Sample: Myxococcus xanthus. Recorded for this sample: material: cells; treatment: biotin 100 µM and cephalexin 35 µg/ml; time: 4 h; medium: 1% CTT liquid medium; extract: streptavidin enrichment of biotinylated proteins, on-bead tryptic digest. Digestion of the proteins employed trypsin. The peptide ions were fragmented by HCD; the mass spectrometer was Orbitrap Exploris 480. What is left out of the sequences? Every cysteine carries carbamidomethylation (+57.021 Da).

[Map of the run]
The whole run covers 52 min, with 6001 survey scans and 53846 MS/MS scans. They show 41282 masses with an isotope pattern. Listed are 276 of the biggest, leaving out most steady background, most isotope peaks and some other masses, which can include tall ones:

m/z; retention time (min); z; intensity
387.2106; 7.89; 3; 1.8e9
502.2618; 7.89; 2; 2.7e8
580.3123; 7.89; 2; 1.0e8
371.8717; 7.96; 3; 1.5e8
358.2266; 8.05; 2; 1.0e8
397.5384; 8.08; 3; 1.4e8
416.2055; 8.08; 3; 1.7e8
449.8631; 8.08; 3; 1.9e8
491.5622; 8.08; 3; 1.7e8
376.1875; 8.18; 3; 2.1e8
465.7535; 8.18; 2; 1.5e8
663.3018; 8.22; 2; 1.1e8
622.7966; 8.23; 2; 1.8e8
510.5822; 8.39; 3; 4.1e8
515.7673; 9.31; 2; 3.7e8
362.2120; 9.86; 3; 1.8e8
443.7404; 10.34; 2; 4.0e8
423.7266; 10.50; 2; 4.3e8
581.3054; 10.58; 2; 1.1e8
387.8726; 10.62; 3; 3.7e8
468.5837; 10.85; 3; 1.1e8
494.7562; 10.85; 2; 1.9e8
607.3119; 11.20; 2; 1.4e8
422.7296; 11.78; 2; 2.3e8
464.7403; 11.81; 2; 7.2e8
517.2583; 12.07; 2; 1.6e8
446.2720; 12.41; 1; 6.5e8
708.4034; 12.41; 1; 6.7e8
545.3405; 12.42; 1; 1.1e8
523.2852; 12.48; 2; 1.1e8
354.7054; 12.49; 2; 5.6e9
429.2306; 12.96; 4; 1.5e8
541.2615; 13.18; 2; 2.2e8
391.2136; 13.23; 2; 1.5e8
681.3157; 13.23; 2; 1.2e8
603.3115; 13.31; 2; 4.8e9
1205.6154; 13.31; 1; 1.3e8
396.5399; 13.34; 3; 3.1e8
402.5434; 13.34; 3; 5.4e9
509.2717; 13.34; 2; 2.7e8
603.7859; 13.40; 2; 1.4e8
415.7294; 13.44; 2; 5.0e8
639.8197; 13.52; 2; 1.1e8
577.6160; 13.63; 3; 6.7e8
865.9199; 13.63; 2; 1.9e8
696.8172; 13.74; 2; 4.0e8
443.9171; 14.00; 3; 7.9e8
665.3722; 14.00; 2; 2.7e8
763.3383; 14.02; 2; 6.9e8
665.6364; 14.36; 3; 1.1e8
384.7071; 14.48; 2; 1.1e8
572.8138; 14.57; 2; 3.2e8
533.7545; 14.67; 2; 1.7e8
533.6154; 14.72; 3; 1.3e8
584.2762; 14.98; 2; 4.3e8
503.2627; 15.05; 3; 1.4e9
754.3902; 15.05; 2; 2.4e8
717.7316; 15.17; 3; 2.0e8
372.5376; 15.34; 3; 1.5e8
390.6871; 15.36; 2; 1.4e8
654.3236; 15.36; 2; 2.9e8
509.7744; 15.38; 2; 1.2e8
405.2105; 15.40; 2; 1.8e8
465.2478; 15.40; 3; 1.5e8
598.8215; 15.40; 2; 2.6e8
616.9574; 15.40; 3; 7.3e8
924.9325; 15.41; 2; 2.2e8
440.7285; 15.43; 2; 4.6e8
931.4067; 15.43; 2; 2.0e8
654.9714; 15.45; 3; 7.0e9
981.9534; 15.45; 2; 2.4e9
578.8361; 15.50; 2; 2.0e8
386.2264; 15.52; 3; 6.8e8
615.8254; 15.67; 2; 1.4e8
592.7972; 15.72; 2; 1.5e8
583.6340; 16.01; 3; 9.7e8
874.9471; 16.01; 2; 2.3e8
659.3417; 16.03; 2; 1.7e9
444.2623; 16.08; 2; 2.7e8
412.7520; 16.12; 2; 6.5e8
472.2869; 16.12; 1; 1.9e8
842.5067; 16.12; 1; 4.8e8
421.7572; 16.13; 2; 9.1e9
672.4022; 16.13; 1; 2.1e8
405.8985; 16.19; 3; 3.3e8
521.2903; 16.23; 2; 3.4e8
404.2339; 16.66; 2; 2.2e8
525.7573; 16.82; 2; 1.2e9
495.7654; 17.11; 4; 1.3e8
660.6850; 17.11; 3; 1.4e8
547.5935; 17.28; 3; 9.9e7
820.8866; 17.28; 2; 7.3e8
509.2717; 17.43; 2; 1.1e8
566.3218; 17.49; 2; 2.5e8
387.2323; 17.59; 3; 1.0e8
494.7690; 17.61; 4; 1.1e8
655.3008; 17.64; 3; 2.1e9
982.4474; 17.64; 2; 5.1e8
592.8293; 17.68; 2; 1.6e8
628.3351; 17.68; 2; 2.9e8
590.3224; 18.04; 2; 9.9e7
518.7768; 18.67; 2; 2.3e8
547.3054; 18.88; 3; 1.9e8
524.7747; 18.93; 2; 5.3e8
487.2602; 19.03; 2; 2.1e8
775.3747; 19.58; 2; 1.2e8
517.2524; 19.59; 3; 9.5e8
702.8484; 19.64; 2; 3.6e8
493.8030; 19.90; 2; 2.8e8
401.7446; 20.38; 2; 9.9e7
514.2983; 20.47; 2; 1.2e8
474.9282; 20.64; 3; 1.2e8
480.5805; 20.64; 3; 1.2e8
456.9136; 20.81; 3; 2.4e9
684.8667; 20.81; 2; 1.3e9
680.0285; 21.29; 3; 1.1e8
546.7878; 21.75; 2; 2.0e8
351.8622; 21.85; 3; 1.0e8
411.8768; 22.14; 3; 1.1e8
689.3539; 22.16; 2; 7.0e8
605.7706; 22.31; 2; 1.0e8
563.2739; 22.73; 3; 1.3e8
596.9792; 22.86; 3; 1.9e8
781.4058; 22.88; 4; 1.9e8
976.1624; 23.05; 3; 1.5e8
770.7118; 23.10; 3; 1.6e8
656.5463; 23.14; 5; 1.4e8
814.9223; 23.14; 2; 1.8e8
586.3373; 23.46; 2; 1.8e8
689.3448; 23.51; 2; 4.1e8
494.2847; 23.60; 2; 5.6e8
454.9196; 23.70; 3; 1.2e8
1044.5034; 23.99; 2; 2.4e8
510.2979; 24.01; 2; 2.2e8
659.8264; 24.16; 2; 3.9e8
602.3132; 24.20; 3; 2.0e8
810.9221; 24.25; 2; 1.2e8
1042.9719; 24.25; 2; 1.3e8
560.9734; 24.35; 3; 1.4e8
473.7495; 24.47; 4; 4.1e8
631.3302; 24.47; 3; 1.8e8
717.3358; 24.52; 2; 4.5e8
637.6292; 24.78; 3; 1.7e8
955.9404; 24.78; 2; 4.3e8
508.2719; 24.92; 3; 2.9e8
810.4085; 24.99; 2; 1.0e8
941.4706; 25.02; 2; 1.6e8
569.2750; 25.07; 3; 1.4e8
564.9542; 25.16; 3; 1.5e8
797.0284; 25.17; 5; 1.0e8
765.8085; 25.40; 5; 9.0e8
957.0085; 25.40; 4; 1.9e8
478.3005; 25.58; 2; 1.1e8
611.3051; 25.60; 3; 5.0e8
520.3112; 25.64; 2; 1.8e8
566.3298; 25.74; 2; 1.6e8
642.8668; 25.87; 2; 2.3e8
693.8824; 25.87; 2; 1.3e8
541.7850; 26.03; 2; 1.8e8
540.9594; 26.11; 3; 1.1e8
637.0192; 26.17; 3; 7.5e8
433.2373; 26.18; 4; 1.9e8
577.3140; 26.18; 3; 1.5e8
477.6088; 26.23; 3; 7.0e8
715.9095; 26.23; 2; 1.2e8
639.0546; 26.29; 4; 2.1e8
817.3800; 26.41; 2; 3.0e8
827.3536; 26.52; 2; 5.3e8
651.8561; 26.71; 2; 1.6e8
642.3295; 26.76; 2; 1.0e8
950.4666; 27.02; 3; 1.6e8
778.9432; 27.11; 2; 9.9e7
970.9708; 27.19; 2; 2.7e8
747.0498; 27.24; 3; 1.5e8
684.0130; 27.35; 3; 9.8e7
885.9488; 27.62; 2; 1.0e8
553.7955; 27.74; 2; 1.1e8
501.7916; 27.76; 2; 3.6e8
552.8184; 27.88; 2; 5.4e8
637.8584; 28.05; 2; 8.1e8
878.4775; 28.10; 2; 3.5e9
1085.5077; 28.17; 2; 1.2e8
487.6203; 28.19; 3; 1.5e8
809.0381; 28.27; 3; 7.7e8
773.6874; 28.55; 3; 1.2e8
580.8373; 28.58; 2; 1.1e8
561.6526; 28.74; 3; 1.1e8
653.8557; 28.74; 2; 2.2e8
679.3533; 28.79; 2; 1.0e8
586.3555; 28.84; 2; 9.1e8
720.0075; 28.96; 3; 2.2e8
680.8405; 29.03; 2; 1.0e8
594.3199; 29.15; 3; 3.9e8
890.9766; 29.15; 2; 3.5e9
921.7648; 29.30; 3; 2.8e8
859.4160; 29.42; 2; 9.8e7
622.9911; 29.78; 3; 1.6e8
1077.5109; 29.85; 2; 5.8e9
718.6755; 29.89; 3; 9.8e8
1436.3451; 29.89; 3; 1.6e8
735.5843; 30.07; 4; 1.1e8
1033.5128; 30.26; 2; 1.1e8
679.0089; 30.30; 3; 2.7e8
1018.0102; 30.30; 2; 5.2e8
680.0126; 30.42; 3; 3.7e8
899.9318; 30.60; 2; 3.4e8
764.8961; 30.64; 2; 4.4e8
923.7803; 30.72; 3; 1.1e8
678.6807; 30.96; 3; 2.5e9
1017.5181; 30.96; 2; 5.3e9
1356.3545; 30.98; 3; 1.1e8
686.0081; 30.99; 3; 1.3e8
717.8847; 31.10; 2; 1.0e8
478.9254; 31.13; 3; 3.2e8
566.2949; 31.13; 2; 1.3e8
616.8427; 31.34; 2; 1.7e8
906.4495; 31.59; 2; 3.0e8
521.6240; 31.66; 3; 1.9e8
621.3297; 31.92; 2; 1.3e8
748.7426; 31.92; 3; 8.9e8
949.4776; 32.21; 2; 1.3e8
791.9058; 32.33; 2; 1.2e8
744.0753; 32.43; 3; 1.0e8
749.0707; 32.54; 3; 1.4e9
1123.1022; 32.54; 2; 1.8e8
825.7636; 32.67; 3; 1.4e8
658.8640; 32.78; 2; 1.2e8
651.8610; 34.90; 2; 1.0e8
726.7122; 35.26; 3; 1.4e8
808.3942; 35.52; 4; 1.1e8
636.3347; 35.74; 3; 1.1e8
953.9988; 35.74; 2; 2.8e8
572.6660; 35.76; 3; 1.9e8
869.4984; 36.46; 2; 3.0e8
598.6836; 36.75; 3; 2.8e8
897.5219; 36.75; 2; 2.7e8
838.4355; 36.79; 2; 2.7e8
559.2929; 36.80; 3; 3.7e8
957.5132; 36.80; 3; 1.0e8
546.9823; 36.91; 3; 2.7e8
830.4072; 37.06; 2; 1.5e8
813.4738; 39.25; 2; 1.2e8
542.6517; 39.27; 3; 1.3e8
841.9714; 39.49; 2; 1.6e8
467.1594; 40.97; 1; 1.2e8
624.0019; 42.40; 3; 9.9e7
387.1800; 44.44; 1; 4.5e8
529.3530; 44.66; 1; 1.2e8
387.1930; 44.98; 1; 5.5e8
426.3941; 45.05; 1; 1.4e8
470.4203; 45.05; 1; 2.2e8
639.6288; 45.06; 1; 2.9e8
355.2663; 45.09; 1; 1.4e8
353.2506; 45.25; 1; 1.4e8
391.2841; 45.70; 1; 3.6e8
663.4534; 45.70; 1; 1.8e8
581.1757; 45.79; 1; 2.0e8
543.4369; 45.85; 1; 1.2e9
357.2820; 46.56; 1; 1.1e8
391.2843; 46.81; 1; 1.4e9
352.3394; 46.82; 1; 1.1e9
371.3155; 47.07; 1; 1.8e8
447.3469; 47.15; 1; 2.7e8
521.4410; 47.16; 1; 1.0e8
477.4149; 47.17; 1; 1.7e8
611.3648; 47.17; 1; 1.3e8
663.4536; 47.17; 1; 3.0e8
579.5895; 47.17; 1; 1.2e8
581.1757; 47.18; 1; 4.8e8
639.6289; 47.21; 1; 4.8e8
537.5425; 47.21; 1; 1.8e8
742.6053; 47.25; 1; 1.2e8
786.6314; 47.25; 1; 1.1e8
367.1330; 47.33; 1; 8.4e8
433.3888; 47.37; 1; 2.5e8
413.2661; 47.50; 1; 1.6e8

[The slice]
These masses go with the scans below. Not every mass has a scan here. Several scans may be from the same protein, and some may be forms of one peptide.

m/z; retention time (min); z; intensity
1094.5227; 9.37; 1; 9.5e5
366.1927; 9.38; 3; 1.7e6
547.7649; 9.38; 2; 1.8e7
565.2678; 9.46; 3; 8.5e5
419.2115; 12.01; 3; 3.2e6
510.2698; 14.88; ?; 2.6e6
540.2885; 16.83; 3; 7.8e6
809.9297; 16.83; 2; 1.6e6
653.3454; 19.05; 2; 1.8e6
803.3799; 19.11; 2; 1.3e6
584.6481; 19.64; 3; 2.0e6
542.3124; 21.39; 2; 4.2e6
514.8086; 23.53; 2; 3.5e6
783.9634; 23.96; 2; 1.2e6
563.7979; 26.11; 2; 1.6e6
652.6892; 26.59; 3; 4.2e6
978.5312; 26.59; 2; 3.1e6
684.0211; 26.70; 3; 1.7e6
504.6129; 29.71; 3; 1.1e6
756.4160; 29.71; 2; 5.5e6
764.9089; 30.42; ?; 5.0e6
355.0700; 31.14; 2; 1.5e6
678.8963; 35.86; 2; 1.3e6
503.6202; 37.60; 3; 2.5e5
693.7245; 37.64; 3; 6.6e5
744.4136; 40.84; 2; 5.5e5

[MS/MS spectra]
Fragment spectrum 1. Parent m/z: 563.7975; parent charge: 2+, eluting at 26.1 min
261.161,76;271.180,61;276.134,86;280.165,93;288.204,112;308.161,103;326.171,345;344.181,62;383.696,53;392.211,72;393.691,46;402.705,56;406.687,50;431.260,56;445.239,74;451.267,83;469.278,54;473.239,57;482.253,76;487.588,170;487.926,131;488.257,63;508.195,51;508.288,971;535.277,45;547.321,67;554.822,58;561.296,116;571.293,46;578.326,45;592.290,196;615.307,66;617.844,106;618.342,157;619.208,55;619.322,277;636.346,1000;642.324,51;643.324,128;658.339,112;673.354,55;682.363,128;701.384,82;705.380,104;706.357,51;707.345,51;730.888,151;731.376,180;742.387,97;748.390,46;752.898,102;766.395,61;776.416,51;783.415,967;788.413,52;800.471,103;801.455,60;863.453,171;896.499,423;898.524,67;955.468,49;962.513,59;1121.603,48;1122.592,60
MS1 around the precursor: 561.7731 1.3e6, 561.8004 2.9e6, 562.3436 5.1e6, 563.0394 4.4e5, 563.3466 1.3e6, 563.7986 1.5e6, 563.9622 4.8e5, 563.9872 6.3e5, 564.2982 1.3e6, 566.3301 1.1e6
Explained peaks:
  636.346 y5
  508.288 y4
  783.415 y6
  896.499 y7
  326.171 b3-H2O
  619.322 y5-NH3
  288.204 y2
  276.134 int. FQ
  451.267 y3
  261.161 int. LF
  392.211 y6^2+
  344.181 b3
  271.180 y2-NH3
  766.395 y6-NH3
  473.239 b4-H2O
  383.696 y6-NH3^2+
Peptide: ETLFQGYLR
Match probability: 99%
Probable second peptide in the scan: VVVTGTGLVSALGTGTEK/3 at m/z 563.65, with y6 592.290, y7 705.380, y8 776.416, y10 962.513

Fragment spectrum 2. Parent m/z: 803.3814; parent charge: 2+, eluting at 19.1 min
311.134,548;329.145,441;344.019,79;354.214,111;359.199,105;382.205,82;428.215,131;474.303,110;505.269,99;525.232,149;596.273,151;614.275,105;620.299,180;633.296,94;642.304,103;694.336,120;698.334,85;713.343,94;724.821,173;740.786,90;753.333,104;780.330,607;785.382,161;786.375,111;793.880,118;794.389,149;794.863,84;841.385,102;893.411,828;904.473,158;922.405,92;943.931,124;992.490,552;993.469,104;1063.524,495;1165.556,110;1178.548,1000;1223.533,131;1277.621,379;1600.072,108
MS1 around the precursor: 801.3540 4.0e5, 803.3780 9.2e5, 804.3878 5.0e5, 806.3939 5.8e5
Explained peaks:
  1178.548 y10
  893.411 y7
  780.330 y6
  992.490 y8
  311.134 b3-H2O
  1063.524 y9
  329.145 b3
  1277.621 y11
  620.299 y5
  596.273 b6-H2O
  525.232 b5-H2O
  794.389 precursor-H2O^2+
  428.215 b4
  694.336 y12-H2O^2+
  614.275 b6
  505.269 y4
  713.343 b7
  794.863 precursor-NH3^2+
Peptide: EAQVDAVLCDTTQR
Match probability: 99%

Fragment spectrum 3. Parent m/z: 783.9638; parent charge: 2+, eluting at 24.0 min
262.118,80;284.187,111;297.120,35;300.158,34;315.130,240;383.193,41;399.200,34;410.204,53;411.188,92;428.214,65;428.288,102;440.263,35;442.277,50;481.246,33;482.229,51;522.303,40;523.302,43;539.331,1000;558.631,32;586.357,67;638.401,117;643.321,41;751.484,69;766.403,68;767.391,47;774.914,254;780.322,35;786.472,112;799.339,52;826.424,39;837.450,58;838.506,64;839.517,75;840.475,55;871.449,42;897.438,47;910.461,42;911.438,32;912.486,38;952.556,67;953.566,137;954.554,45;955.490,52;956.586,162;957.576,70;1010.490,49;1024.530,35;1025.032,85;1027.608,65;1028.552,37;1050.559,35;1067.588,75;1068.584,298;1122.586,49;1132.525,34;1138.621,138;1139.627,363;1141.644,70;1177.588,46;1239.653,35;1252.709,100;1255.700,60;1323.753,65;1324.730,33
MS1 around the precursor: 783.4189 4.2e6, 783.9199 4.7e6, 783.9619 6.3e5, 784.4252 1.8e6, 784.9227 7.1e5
Explained peaks:
  1139.627 b12
  1068.584 b11
  956.586 y10
  786.472 y8
  428.288 y4
  1141.644 y12
  586.357 y6
  1027.608 y11
  1255.700 y13
  522.303 b5-H2O
  399.200 int. VNNA
Peptide: VLVNNAGITVSAPLAK
Match probability: 99%
Probable second peptide in the scan: QDALADNSLVPPVAR/2 at m/z 783.42, with b3 315.130, b4 428.214, y4 442.277, y5 539.331, y6 638.401, y7 751.484, y9 952.556, y10 1067.588, y11 1138.621

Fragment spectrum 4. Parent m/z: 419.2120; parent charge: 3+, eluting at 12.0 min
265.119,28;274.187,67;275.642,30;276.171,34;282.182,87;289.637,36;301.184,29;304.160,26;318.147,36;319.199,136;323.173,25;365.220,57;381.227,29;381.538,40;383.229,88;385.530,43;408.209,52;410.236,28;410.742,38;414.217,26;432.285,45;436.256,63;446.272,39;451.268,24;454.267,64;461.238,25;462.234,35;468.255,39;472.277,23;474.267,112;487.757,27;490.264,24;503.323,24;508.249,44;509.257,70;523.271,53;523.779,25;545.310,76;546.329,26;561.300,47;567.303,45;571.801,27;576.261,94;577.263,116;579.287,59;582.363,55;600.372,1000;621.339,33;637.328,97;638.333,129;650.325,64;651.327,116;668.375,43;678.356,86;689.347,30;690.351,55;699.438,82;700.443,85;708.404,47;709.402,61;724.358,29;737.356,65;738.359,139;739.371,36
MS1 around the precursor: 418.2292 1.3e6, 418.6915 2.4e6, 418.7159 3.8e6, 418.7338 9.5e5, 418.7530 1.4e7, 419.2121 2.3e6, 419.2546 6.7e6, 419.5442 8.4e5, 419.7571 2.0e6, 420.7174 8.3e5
Explained peaks:
  474.267 y4
  678.356 y6
  509.257 y9^2+
  274.187 y2
  408.209 y7^2+
  385.530 y10^3+
  318.147 b6^2+
  289.637 b5^2+
  621.339 y5
Peptide: THTTHGFAEVR
Match probability: 90%
Probable second peptide in the scan: VSAAFADR/2 at m/z 418.72, with y4 508.249, y5 579.287, y6 650.325, y7 737.356

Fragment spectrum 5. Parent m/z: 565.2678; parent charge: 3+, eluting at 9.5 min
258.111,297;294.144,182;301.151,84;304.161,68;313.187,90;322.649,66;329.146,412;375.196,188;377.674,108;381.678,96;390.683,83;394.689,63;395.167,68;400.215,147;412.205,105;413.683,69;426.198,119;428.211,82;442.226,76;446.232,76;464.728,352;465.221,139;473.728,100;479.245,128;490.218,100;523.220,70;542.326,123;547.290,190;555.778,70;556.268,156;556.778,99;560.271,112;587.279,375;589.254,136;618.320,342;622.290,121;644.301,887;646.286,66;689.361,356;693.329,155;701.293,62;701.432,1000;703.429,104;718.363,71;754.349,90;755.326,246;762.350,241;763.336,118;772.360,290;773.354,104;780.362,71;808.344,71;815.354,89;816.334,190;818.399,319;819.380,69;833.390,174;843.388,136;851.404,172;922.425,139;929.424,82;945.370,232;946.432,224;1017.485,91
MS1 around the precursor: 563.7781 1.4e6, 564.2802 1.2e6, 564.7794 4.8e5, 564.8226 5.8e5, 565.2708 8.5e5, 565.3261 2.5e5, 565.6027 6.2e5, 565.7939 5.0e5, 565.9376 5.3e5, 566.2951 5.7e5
Explained peaks:
  644.301 y6
  587.279 y5
  258.111 b2
  772.360 y7
  755.326 y7-NH3
  762.350 b8-H2O
  375.196 y3
  294.144 y5^2+
  833.390 b9-H2O
  851.404 b9
  693.329 b7
  922.425 b10
  843.388 y8
  622.290 b6
  426.198 b9^2+
  763.336 b8-NH3
  377.674 y7-H2O^2+
  490.218 y4
  381.678 b8-H2O^2+
  754.349 y7-H2O
  301.151 int. ASAA
  390.683 b8^2+
  780.362 b8
  523.220 b5
  413.683 y8-NH3^2+
  304.161 y2
  395.167 b3
  322.649 y6^2+
Peptide: EQHGAVASAAQGPDAER
Match probability: 99%
Probable second peptide in the scan: LAQEAATEAAR/2 at m/z 565.79, with b3 313.187, b4 442.226, y4 446.232, y6 618.320, y8 818.399

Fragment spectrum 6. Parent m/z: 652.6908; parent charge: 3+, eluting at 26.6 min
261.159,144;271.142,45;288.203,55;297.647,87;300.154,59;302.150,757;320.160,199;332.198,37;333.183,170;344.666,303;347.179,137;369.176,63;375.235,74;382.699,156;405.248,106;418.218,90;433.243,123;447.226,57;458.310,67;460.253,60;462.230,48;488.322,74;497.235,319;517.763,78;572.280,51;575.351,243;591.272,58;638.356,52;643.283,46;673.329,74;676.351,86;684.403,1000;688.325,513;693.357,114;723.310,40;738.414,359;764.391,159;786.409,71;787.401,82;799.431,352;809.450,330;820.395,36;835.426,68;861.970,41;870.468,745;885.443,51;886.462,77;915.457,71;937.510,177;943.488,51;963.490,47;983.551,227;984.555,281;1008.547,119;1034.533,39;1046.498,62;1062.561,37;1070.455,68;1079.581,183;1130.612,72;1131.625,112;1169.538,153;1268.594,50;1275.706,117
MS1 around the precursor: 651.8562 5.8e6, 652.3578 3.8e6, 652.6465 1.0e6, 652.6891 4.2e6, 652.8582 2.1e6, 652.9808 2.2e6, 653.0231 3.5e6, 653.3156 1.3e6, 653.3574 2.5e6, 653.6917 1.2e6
Explained peaks:
  738.414 y6
  809.450 y7
  575.351 y5
  1079.581 y10
  937.510 y8
  1008.547 y9
  1275.706 y12
  886.462 y17^2+
  488.322 y4
  375.235 y3
  460.253 y8-H2O^2+
  288.203 y2
  638.356 y12^2+
  1062.561 y10-NH3
Peptide: AIPAAEQPVAAQAYSLSLR
Match probability: 99%
Probable second peptide in the scan: ATFIADPEGIIR/2 at m/z 651.86, with b3 320.160, b4 433.243, y4 458.310, y6 684.403, y7 799.431, y8 870.468, y9 983.551

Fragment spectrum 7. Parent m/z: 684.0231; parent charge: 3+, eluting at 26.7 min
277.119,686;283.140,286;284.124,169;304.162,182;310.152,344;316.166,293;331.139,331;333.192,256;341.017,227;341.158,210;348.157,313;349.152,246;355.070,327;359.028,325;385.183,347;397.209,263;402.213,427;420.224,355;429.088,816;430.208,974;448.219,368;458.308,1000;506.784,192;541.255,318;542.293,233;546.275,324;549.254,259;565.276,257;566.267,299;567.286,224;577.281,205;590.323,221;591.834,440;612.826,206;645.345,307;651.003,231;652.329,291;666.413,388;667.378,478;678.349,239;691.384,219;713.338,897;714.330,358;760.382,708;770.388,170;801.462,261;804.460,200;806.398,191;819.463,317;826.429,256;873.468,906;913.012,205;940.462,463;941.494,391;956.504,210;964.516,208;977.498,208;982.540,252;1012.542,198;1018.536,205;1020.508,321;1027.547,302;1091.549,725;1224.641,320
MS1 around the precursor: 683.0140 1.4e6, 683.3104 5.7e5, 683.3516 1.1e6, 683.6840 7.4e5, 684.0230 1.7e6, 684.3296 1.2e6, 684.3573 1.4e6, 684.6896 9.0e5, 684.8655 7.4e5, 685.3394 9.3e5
Explained peaks:
  713.338 y6
  940.462 y8
  310.152 y3
  1224.641 b11
  819.463 b8
  566.267 y5
  801.462 b8-H2O
  826.429 y7
  982.540 b9
  678.349 precursor-NH3^3+
  964.516 b9-H2O
  612.826 b11^2+
Peptide: IVTHPGLTYQNLFQQHPG
Match probability: 90%

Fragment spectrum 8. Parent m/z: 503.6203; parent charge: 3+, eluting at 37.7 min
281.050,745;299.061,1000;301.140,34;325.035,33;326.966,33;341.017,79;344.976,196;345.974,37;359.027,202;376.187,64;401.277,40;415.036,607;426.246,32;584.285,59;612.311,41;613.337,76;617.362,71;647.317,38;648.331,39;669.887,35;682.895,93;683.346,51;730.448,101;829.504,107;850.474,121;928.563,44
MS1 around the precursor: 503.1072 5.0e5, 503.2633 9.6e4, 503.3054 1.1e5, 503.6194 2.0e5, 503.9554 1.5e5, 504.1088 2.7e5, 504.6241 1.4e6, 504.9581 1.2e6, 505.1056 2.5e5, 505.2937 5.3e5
Explained peaks: -
Peptide: no reliable match

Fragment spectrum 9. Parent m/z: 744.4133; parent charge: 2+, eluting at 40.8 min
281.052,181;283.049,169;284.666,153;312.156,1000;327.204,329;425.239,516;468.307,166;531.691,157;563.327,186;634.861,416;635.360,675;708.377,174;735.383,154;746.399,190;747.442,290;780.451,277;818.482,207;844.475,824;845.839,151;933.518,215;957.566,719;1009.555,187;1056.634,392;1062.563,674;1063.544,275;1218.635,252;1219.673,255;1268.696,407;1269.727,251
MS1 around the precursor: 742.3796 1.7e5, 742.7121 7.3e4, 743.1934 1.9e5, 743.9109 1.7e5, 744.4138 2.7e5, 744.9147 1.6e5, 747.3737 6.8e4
Explained peaks:
  1062.563 y10
  327.204 b4
  747.442 y7
  1218.635 y12
  933.518 y9
  818.482 y8
  563.327 y5
Peptide: GIVGVEDAALALFGR
Match probability: 99%

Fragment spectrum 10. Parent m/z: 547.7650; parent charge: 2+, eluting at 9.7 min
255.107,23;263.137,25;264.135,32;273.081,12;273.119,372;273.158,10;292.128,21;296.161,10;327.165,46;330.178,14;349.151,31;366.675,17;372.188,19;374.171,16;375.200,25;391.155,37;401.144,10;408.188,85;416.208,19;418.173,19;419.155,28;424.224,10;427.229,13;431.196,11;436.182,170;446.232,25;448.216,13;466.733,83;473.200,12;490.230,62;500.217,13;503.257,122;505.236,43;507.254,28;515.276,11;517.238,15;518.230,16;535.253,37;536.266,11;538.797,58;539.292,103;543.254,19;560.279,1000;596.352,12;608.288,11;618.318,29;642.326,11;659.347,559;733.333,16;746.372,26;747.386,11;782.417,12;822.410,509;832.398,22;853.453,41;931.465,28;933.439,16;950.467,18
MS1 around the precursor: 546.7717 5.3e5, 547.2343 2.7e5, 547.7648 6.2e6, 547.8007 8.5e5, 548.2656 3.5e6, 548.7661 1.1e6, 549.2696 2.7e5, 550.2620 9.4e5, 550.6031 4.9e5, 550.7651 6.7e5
Explained peaks:
  505.236 y5
  349.151 b3
  618.318 y6
  931.465 y9
  746.372 y7
  374.171 y3-NH3
  448.216 y4
  431.196 y4-NH3
Peptide: YGQQLGGSER
Match probability: 90%

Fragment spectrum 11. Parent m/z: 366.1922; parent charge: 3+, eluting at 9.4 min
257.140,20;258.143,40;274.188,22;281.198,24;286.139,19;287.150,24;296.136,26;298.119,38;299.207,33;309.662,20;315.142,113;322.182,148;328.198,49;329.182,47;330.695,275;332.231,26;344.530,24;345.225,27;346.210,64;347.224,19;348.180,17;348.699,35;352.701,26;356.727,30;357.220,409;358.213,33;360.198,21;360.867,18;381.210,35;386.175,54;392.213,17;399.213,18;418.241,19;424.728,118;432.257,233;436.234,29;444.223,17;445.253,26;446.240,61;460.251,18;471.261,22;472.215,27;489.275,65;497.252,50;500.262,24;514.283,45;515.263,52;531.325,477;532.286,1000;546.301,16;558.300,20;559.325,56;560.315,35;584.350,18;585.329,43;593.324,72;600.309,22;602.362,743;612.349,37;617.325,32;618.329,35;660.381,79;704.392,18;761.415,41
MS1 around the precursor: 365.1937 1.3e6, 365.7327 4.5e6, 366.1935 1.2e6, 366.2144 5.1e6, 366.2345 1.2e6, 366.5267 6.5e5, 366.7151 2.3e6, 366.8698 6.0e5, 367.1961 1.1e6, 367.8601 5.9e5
Explained peaks:
  424.728 y9^2+
  761.415 y8
  381.210 y8^2+
  352.701 y7^2+
  347.224 y3
  704.392 y7
Peptide: TFSGGGKDLSK
Match probability: 90%

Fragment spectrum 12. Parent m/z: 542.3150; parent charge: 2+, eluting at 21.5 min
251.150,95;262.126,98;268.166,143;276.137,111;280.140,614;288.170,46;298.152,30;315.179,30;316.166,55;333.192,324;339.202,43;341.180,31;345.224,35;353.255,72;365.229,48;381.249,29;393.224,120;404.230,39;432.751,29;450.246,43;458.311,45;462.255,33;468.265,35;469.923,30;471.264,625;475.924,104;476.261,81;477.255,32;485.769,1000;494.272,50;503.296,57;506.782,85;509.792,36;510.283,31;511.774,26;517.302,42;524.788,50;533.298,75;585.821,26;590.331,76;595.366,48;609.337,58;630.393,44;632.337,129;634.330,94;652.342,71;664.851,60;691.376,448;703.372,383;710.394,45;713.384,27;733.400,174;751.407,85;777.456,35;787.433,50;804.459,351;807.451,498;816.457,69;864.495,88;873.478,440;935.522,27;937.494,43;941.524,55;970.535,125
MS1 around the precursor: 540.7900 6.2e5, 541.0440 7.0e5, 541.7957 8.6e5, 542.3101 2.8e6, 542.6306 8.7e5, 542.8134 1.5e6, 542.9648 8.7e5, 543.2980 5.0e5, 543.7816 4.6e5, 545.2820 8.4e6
Explained peaks:
  485.769 y9^2+
  691.376 b7-H2O
  873.478 y8
  703.372 y6
  804.459 b8-H2O
  268.166 b3
  632.337 y5
  970.535 y9
  353.255 a4
  816.457 y7
  503.296 y4
  339.202 int. PGIA
  477.255 y9-NH3^2+
  381.249 b4
Peptide: LPGIAEQLSR
Match probability: 90%

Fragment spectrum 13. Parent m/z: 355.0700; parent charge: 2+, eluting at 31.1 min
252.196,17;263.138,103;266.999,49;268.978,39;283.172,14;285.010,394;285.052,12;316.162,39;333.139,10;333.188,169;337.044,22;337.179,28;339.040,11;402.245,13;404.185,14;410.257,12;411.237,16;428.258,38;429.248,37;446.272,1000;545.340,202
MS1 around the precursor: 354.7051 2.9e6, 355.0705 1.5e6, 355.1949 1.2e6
Explained peaks: -
Peptide: unknown

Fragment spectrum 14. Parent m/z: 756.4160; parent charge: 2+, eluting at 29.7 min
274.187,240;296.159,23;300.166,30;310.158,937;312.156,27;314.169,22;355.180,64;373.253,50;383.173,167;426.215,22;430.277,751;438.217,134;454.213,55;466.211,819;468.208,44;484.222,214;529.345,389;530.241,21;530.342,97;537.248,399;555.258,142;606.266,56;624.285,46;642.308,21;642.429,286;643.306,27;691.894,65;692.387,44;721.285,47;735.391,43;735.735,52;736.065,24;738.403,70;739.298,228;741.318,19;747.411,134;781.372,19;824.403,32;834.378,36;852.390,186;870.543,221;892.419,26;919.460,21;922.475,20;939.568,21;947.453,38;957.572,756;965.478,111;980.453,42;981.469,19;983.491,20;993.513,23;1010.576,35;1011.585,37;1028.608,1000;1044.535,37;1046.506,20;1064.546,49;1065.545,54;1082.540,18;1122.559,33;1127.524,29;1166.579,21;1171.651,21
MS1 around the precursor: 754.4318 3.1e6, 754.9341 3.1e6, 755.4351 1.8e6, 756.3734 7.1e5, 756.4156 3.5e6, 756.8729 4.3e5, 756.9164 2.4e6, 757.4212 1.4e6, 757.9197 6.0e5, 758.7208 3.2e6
Explained peaks:
  1028.608 y10
  466.211 b2-H2O
  957.572 y9
  430.277 y4
  537.248 b3-H2O
  529.345 y5
  642.429 y6
  274.187 y2
  870.543 y8
  484.222 b2
  852.390 b6-H2O
  555.258 b3
  747.411 precursor-H2O^2+
  965.478 b7-H2O
  691.894 y11^2+
  1065.545 b8-H2O M+1
  373.253 y3
  1064.546 b8-H2O
  624.285 b4-H2O
  1011.585 y10-NH3
  426.215 int. K[Biotin]A
  939.568 y9-H2O
  983.491 b7
Peptide: EK[Biotin]ASDLLVGVVR
Match probability: 90%

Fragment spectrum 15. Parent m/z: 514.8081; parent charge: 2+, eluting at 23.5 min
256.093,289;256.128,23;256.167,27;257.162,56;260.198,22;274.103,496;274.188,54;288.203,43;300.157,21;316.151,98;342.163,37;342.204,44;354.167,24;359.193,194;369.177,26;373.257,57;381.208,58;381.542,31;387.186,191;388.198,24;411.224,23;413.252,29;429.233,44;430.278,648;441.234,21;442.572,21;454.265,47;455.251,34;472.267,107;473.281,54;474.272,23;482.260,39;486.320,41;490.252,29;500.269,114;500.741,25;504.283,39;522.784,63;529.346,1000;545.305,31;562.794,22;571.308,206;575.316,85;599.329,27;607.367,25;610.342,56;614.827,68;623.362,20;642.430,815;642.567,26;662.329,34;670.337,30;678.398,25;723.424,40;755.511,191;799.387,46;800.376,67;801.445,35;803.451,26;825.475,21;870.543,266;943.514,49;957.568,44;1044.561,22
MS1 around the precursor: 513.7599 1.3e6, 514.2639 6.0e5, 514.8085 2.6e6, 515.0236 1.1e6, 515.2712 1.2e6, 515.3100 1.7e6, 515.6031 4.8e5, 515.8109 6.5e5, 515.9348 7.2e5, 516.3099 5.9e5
Compared with scan 14, the neutral mass is about 483.22 Da lighter. Recurring here: that scan's y2, y3, y4, y5, y6, y8 and y9. Moved by the same mass: that scan's b7 to 500.269 (b5 here).
Explained peaks:
  529.346 y5
  642.430 y6
  430.278 y4
  274.103 b3
  256.093 b3-H2O
  870.543 y8
  359.193 a4
  387.186 b4
  755.511 y7
  500.269 b5
  316.151 int. SDL
  373.257 y3
  257.162 y2-NH3
  274.188 y2
  957.568 y9
  342.204 int. DLL
  429.233 int. SDLL
  482.260 b5-H2O
  413.252 y4-NH3
  599.329 b6
  256.167 int. VGV
  369.177 b4-H2O
Peptide: ASDLLVGVVR
Match probability: 99%

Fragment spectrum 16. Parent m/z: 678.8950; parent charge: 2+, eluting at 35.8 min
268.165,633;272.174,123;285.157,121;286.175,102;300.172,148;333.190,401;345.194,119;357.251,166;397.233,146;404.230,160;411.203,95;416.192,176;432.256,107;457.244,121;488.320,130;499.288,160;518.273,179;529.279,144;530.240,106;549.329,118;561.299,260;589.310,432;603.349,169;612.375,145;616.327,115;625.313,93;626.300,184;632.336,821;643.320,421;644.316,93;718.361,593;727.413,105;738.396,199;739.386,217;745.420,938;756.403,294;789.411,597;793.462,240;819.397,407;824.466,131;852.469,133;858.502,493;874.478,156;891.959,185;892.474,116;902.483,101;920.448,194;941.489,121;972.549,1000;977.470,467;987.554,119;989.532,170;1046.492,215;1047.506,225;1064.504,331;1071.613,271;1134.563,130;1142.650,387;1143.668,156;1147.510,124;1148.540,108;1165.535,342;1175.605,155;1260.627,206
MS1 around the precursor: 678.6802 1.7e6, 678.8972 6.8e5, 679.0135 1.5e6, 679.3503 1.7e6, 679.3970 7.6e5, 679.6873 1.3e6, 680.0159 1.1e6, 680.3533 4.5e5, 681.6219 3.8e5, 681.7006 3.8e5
Explained peaks:
  972.549 y9
  745.420 y7
  632.336 y6
  268.165 b3-H2O
  858.502 y8
  333.190 y3
  1142.650 y11
  1071.613 y10
  561.299 y5
  499.288 b5
  612.375 b6
  285.157 int. AVN
  432.256 y4
  727.413 y7-H2O
  286.175 b3
Peptide: LTAVNLLAEVTGR
Match probability: 99%
Probable second peptide in the scan: INTQWLLTSGTTEANAWK/3 at m/z 678.68, with y3 404.230, b4 457.244, y4 518.273, y5 589.310, b5 643.320, b6 756.403, y7 819.397, y8 920.448, y9 977.470, y10 1064.504

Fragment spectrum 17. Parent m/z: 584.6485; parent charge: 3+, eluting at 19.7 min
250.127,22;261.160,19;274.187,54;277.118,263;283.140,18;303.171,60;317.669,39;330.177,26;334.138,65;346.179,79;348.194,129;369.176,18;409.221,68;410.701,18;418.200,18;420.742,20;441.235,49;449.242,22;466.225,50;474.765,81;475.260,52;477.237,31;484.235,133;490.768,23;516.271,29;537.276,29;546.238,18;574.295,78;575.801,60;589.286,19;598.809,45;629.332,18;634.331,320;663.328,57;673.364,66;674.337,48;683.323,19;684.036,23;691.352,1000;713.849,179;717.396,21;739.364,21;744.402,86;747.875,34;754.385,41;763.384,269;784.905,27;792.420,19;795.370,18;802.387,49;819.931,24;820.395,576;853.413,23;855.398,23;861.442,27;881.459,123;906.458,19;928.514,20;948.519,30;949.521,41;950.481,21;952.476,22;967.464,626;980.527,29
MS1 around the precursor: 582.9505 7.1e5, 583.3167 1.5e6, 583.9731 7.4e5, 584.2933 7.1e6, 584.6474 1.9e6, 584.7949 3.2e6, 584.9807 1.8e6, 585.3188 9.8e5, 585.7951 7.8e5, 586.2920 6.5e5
Explained peaks:
  763.384 y15^2+
  713.849 y14^2+
  881.459 y9
  744.402 y8
  574.295 y6
  673.364 y7
  663.328 y13^2+
  441.235 y9^2+
  598.809 y12^2+
  980.527 y10
  819.931 y16^2+
  490.768 y10^2+
Peptide: LIVTESEVHAVSGGTPR
Match probability: 99%
Probable second peptide in the scan: SLFEGPQYAR/2 at m/z 584.29, with b3 348.194, y3 409.221, b4 477.237, y4 537.276, y5 634.331, y6 691.352, y7 820.395, y8 967.464

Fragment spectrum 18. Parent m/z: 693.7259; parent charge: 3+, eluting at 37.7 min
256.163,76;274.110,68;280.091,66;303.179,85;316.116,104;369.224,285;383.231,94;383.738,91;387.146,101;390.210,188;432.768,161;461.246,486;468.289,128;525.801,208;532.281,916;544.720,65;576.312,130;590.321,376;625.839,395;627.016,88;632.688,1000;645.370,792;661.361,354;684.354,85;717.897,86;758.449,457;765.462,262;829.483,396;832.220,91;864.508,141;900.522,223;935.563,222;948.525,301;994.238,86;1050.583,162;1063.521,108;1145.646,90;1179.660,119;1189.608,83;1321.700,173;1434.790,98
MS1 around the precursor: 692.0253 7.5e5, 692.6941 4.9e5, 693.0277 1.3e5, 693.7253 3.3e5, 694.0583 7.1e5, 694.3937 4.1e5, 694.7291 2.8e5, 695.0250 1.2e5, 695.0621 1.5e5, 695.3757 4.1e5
Explained peaks:
  532.281 y5
  645.370 y6
  461.246 y4
  758.449 y7
  829.483 y8
  625.839 b12^2+
  590.321 b11^2+
  661.361 b13^2+
  765.462 b7
  900.522 y9
  935.563 b9
  525.801 b10^2+
  390.210 y3
  1321.700 b13
  1050.583 b10
  432.768 b8^2+
  468.289 b9^2+
  1179.660 b11
  1434.790 b14
  383.231 b7^2+
  717.897 b14^2+
  303.179 y2
  256.163 int. AAL
Peptide: IRPLAVDVADEAALIAASQR
Match probability: 99%

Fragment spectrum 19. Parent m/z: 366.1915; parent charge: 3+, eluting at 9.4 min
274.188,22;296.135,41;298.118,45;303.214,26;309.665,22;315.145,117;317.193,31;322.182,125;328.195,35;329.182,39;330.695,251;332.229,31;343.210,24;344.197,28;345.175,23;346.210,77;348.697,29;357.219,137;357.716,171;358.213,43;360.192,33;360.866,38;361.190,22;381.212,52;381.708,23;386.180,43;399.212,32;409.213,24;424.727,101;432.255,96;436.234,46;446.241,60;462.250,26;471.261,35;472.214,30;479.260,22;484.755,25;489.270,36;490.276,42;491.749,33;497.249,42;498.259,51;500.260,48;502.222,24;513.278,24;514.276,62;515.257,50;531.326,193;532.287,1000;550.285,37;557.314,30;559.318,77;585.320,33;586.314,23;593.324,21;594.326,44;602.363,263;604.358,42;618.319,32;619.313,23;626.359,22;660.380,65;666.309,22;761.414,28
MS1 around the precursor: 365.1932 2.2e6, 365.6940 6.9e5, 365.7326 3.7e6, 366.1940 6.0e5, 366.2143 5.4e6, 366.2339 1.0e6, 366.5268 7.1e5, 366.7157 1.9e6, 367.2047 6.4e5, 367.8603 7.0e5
Same precursor as scan 11 and at about the same time. Recurring here: scan 11's y8, y8^2+ and y9^2+.
Explained peaks:
  424.727 y9^2+
  381.212 y8^2+
  498.259 y10^2+
  360.192 precursor-H2O^3+
  761.414 y8
  462.250 y4
Peptide: TFSGGGKDLSK
Match probability: 90%

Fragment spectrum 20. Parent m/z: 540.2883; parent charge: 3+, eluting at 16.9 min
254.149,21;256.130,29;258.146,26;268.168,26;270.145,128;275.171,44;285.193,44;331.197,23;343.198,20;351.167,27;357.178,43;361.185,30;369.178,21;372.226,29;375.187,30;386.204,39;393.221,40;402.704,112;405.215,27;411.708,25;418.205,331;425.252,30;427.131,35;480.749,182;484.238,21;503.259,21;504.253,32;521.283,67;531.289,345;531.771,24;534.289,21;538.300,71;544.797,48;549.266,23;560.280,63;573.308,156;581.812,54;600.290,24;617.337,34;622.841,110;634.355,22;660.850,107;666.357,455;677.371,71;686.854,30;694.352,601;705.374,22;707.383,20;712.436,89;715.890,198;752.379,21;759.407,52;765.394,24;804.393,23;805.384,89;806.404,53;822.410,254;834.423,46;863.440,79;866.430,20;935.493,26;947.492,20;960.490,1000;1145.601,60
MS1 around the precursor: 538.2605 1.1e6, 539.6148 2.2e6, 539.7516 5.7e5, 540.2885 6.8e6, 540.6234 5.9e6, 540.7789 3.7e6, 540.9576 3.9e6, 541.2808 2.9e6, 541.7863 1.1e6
Explained peaks:
  960.490 y9
  666.357 y13^2+
  715.890 y14^2+
  480.749 y9^2+
  573.308 y11^2+
  270.145 b3-H2O
  622.841 y12^2+
  863.440 y8
  677.371 y6
  521.283 y4
  1145.601 y11
  759.407 y15^2+
  544.797 y10^2+
  285.193 int. VGK
  357.178 b4-H2O
  393.221 y3
  504.253 y4-NH3
  375.187 b4
  372.226 int. SVGK
  534.289 precursor-H2O^3+
  707.383 y14-NH3^2+
  343.198 int. VSVG
Peptide: TSVSVGKPGEGVQFAR
Match probability: 99%
Probable second peptide in the scan: GSLQYLGEGR/2 at m/z 540.28, with b3 258.146, y3 361.185, b4 386.204, y4 418.205, y5 531.289, b5 549.266, y6 694.352, y7 822.410, y8 935.493

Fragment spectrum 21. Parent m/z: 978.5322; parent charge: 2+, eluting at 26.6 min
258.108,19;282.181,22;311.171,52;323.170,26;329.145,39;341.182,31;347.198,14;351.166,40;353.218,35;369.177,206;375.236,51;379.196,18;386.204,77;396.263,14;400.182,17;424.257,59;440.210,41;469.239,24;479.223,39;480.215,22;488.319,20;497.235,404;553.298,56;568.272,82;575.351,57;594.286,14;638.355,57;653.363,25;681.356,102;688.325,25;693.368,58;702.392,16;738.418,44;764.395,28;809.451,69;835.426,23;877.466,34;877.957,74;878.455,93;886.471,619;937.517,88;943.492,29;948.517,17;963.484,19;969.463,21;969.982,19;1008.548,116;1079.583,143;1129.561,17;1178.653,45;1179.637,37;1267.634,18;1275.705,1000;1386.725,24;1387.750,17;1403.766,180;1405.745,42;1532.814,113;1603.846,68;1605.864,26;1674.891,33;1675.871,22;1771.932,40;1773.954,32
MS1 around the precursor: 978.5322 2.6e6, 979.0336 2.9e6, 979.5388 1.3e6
The same neutral mass as scan 6, at another charge and at about the same time. The peaks in common include that scan's y6, y7, y8, y9, y10, y12, y12^2+ and y17^2+.
Explained peaks:
  1275.705 y12
  886.471 y17^2+
  497.235 int. PAAEQ
  369.177 int. PAAE
  1403.766 y13
  1079.583 y10
  1008.548 y9
  1532.814 y14
  681.356 b7
  878.455 y17-NH3^2+ M+1
  937.517 y8
  877.957 y17-NH3^2+
  809.451 y7
  1603.846 y15
  424.257 b5
  638.355 y12^2+
  575.351 y5
  553.298 b6
  375.236 y3
  1178.653 y11
  738.418 y6
  1771.932 y17
  329.145 int. AEQ
  353.218 b4
  1674.891 y16
  653.363 a7
  1386.725 y13-NH3
  282.181 b3
  488.319 y4
  258.108 int. EQ
  400.182 int. AAEQ
  948.517 b10
  702.392 y13^2+
  396.263 a5
  594.286 int. PAAEQP
Peptide: AIPAAEQPVAAQAYSLSLR
Match probability: 99%

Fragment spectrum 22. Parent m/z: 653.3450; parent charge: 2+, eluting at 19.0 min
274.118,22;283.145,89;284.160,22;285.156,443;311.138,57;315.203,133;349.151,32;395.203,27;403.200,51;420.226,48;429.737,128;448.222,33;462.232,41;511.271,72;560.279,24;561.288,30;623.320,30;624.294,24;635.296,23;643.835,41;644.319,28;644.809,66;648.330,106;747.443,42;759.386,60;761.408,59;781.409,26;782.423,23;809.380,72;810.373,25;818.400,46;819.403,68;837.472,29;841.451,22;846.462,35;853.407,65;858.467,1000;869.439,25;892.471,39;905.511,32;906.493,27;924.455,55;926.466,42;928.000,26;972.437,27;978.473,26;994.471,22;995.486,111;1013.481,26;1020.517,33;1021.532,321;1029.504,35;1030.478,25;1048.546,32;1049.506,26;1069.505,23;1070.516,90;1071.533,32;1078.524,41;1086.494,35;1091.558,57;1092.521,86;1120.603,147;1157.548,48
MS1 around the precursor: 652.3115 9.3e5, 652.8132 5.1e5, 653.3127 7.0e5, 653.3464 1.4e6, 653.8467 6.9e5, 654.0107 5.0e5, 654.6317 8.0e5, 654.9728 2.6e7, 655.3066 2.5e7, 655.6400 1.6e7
Explained peaks:
  858.467 y8
  285.156 b3
  1021.532 y9
  1120.603 y10
  429.737 y8^2+
  648.330 y6
  511.271 y9^2+
  761.408 y7
  420.226 a4
  462.232 y4
  448.222 b4
  841.451 y8-NH3
Peptide: GQVYPLSVSAER
Match probability: 99%

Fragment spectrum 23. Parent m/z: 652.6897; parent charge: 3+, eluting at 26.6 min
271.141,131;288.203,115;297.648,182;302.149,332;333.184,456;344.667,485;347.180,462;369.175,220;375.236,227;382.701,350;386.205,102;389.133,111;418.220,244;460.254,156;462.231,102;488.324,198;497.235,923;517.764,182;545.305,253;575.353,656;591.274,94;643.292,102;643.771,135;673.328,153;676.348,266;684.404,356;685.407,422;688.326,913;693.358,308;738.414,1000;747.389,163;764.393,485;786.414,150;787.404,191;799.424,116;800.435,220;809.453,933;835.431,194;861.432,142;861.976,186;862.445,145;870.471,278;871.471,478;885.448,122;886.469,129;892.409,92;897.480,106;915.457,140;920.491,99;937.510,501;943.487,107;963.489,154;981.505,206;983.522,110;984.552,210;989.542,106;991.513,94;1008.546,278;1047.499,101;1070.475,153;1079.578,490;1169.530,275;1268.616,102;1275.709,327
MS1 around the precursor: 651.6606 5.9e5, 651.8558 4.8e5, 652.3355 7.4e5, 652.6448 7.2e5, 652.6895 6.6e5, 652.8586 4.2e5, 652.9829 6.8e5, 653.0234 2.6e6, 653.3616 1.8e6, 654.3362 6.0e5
The same neutral mass as scan 21, in a different charge state and at about the same time. Shared peaks include scan 21's y5, y6, y7, y8, y9, y10, y12 and y17^2+.
Explained peaks:
  738.414 y6
  809.453 y7
  497.235 int. PAAEQ
  575.353 y5
  937.510 y8
  1079.578 y10
  1275.709 y12
  1008.546 y9
  375.236 y3
  369.175 int. PAAE
  488.324 y4
  460.254 y8-H2O^2+
  271.141 int. AAQ
  886.469 y17^2+
  288.203 y2
  920.491 y8-NH3
  991.513 y9-NH3
Peptide: AIPAAEQPVAAQAYSLSLR
Match probability: 99%
Probable second peptide in the scan: GELQFDHWGVVPEDTAR/3 at m/z 652.65, with y4 462.231, y5 591.274, y6 688.326, y9 943.487, b9 1070.475, b11 1268.616

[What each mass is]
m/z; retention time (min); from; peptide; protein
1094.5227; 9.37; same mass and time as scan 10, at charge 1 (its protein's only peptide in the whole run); YGQQLGGSER; Uncharacterized protein (A0AAE6KR21) (rests on one peptide)
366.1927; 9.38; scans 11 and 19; TFSGGGKDLSK; pilM
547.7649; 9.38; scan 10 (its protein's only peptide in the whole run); YGQQLGGSER; Uncharacterized protein (A0AAE6KR21) (rests on one peptide)
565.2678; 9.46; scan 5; EQHGAVASAAQGPDAER; pilM
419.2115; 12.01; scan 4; THTTHGFAEVR; pilM
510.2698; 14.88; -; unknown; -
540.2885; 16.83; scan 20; TSVSVGKPGEGVQFAR; pilM
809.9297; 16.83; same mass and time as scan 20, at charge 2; TSVSVGKPGEGVQFAR; pilM
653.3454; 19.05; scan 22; GQVYPLSVSAER; argG
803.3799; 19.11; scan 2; EAQVDAVLCDTTQR; pilM
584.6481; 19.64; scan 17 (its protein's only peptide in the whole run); LIVTESEVHAVSGGTPR; Thioesterase domain protein (Q1D456) (rests on one peptide)
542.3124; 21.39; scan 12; LPGIAEQLSR; pilM
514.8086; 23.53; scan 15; ASDLLVGVVR; pilM
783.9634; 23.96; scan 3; VLVNNAGITVSAPLAK; NAD-dependent epimerase/dehydratase family protein (Q1DCF0)
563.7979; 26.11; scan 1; ETLFQGYLR; argG
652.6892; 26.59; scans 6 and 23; AIPAAEQPVAAQAYSLSLR; pilM
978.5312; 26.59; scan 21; AIPAAEQPVAAQAYSLSLR; pilM
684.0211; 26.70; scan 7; IVTHPGLTYQNLFQQHPG; pilM
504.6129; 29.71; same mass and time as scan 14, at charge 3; EK[Biotin]ASDLLVGVVR; pilM
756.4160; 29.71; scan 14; EK[Biotin]ASDLLVGVVR; pilM
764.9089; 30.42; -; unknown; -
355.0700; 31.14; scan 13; unknown; -
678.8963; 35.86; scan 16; LTAVNLLAEVTGR; pilM
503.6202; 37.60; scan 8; unknown; -
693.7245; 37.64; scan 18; IRPLAVDVADEAALIAASQR; NAD-dependent epimerase/dehydratase family protein (Q1DCF0)
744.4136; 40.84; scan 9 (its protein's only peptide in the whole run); GIVGVEDAALALFGR; Glycosyl transferase family 51 domain-containing protein (A0AAE6FW06) (rests on one peptide)

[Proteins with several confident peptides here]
- Scans 1 and 22: 2 peptides of argininosuccinate synthase (argG, A0A7Y4IJB2). These scans cover residues 68-76 and 86-97 of its 396 residues.
- Scans 2, 4, 5, 6, 7, 11, 12, 14, 15, 16, 19, 20, 21 and 23: 11 peptides of Pilus assembly protein PilM (pilM, A0A7Y4MRU6). These scans cover residues 25-35, 124-135, 155-172, 193-219, 237-253, 296-305, 322-340, 400-413 and 442-454 of its 533 residues.
- Scans 3 and 18: 2 peptides of NAD-dependent epimerase/dehydratase family protein (MXAN_1416, Q1DCF0). These scans cover residues 53-72 and 81-96 of its 253 residues.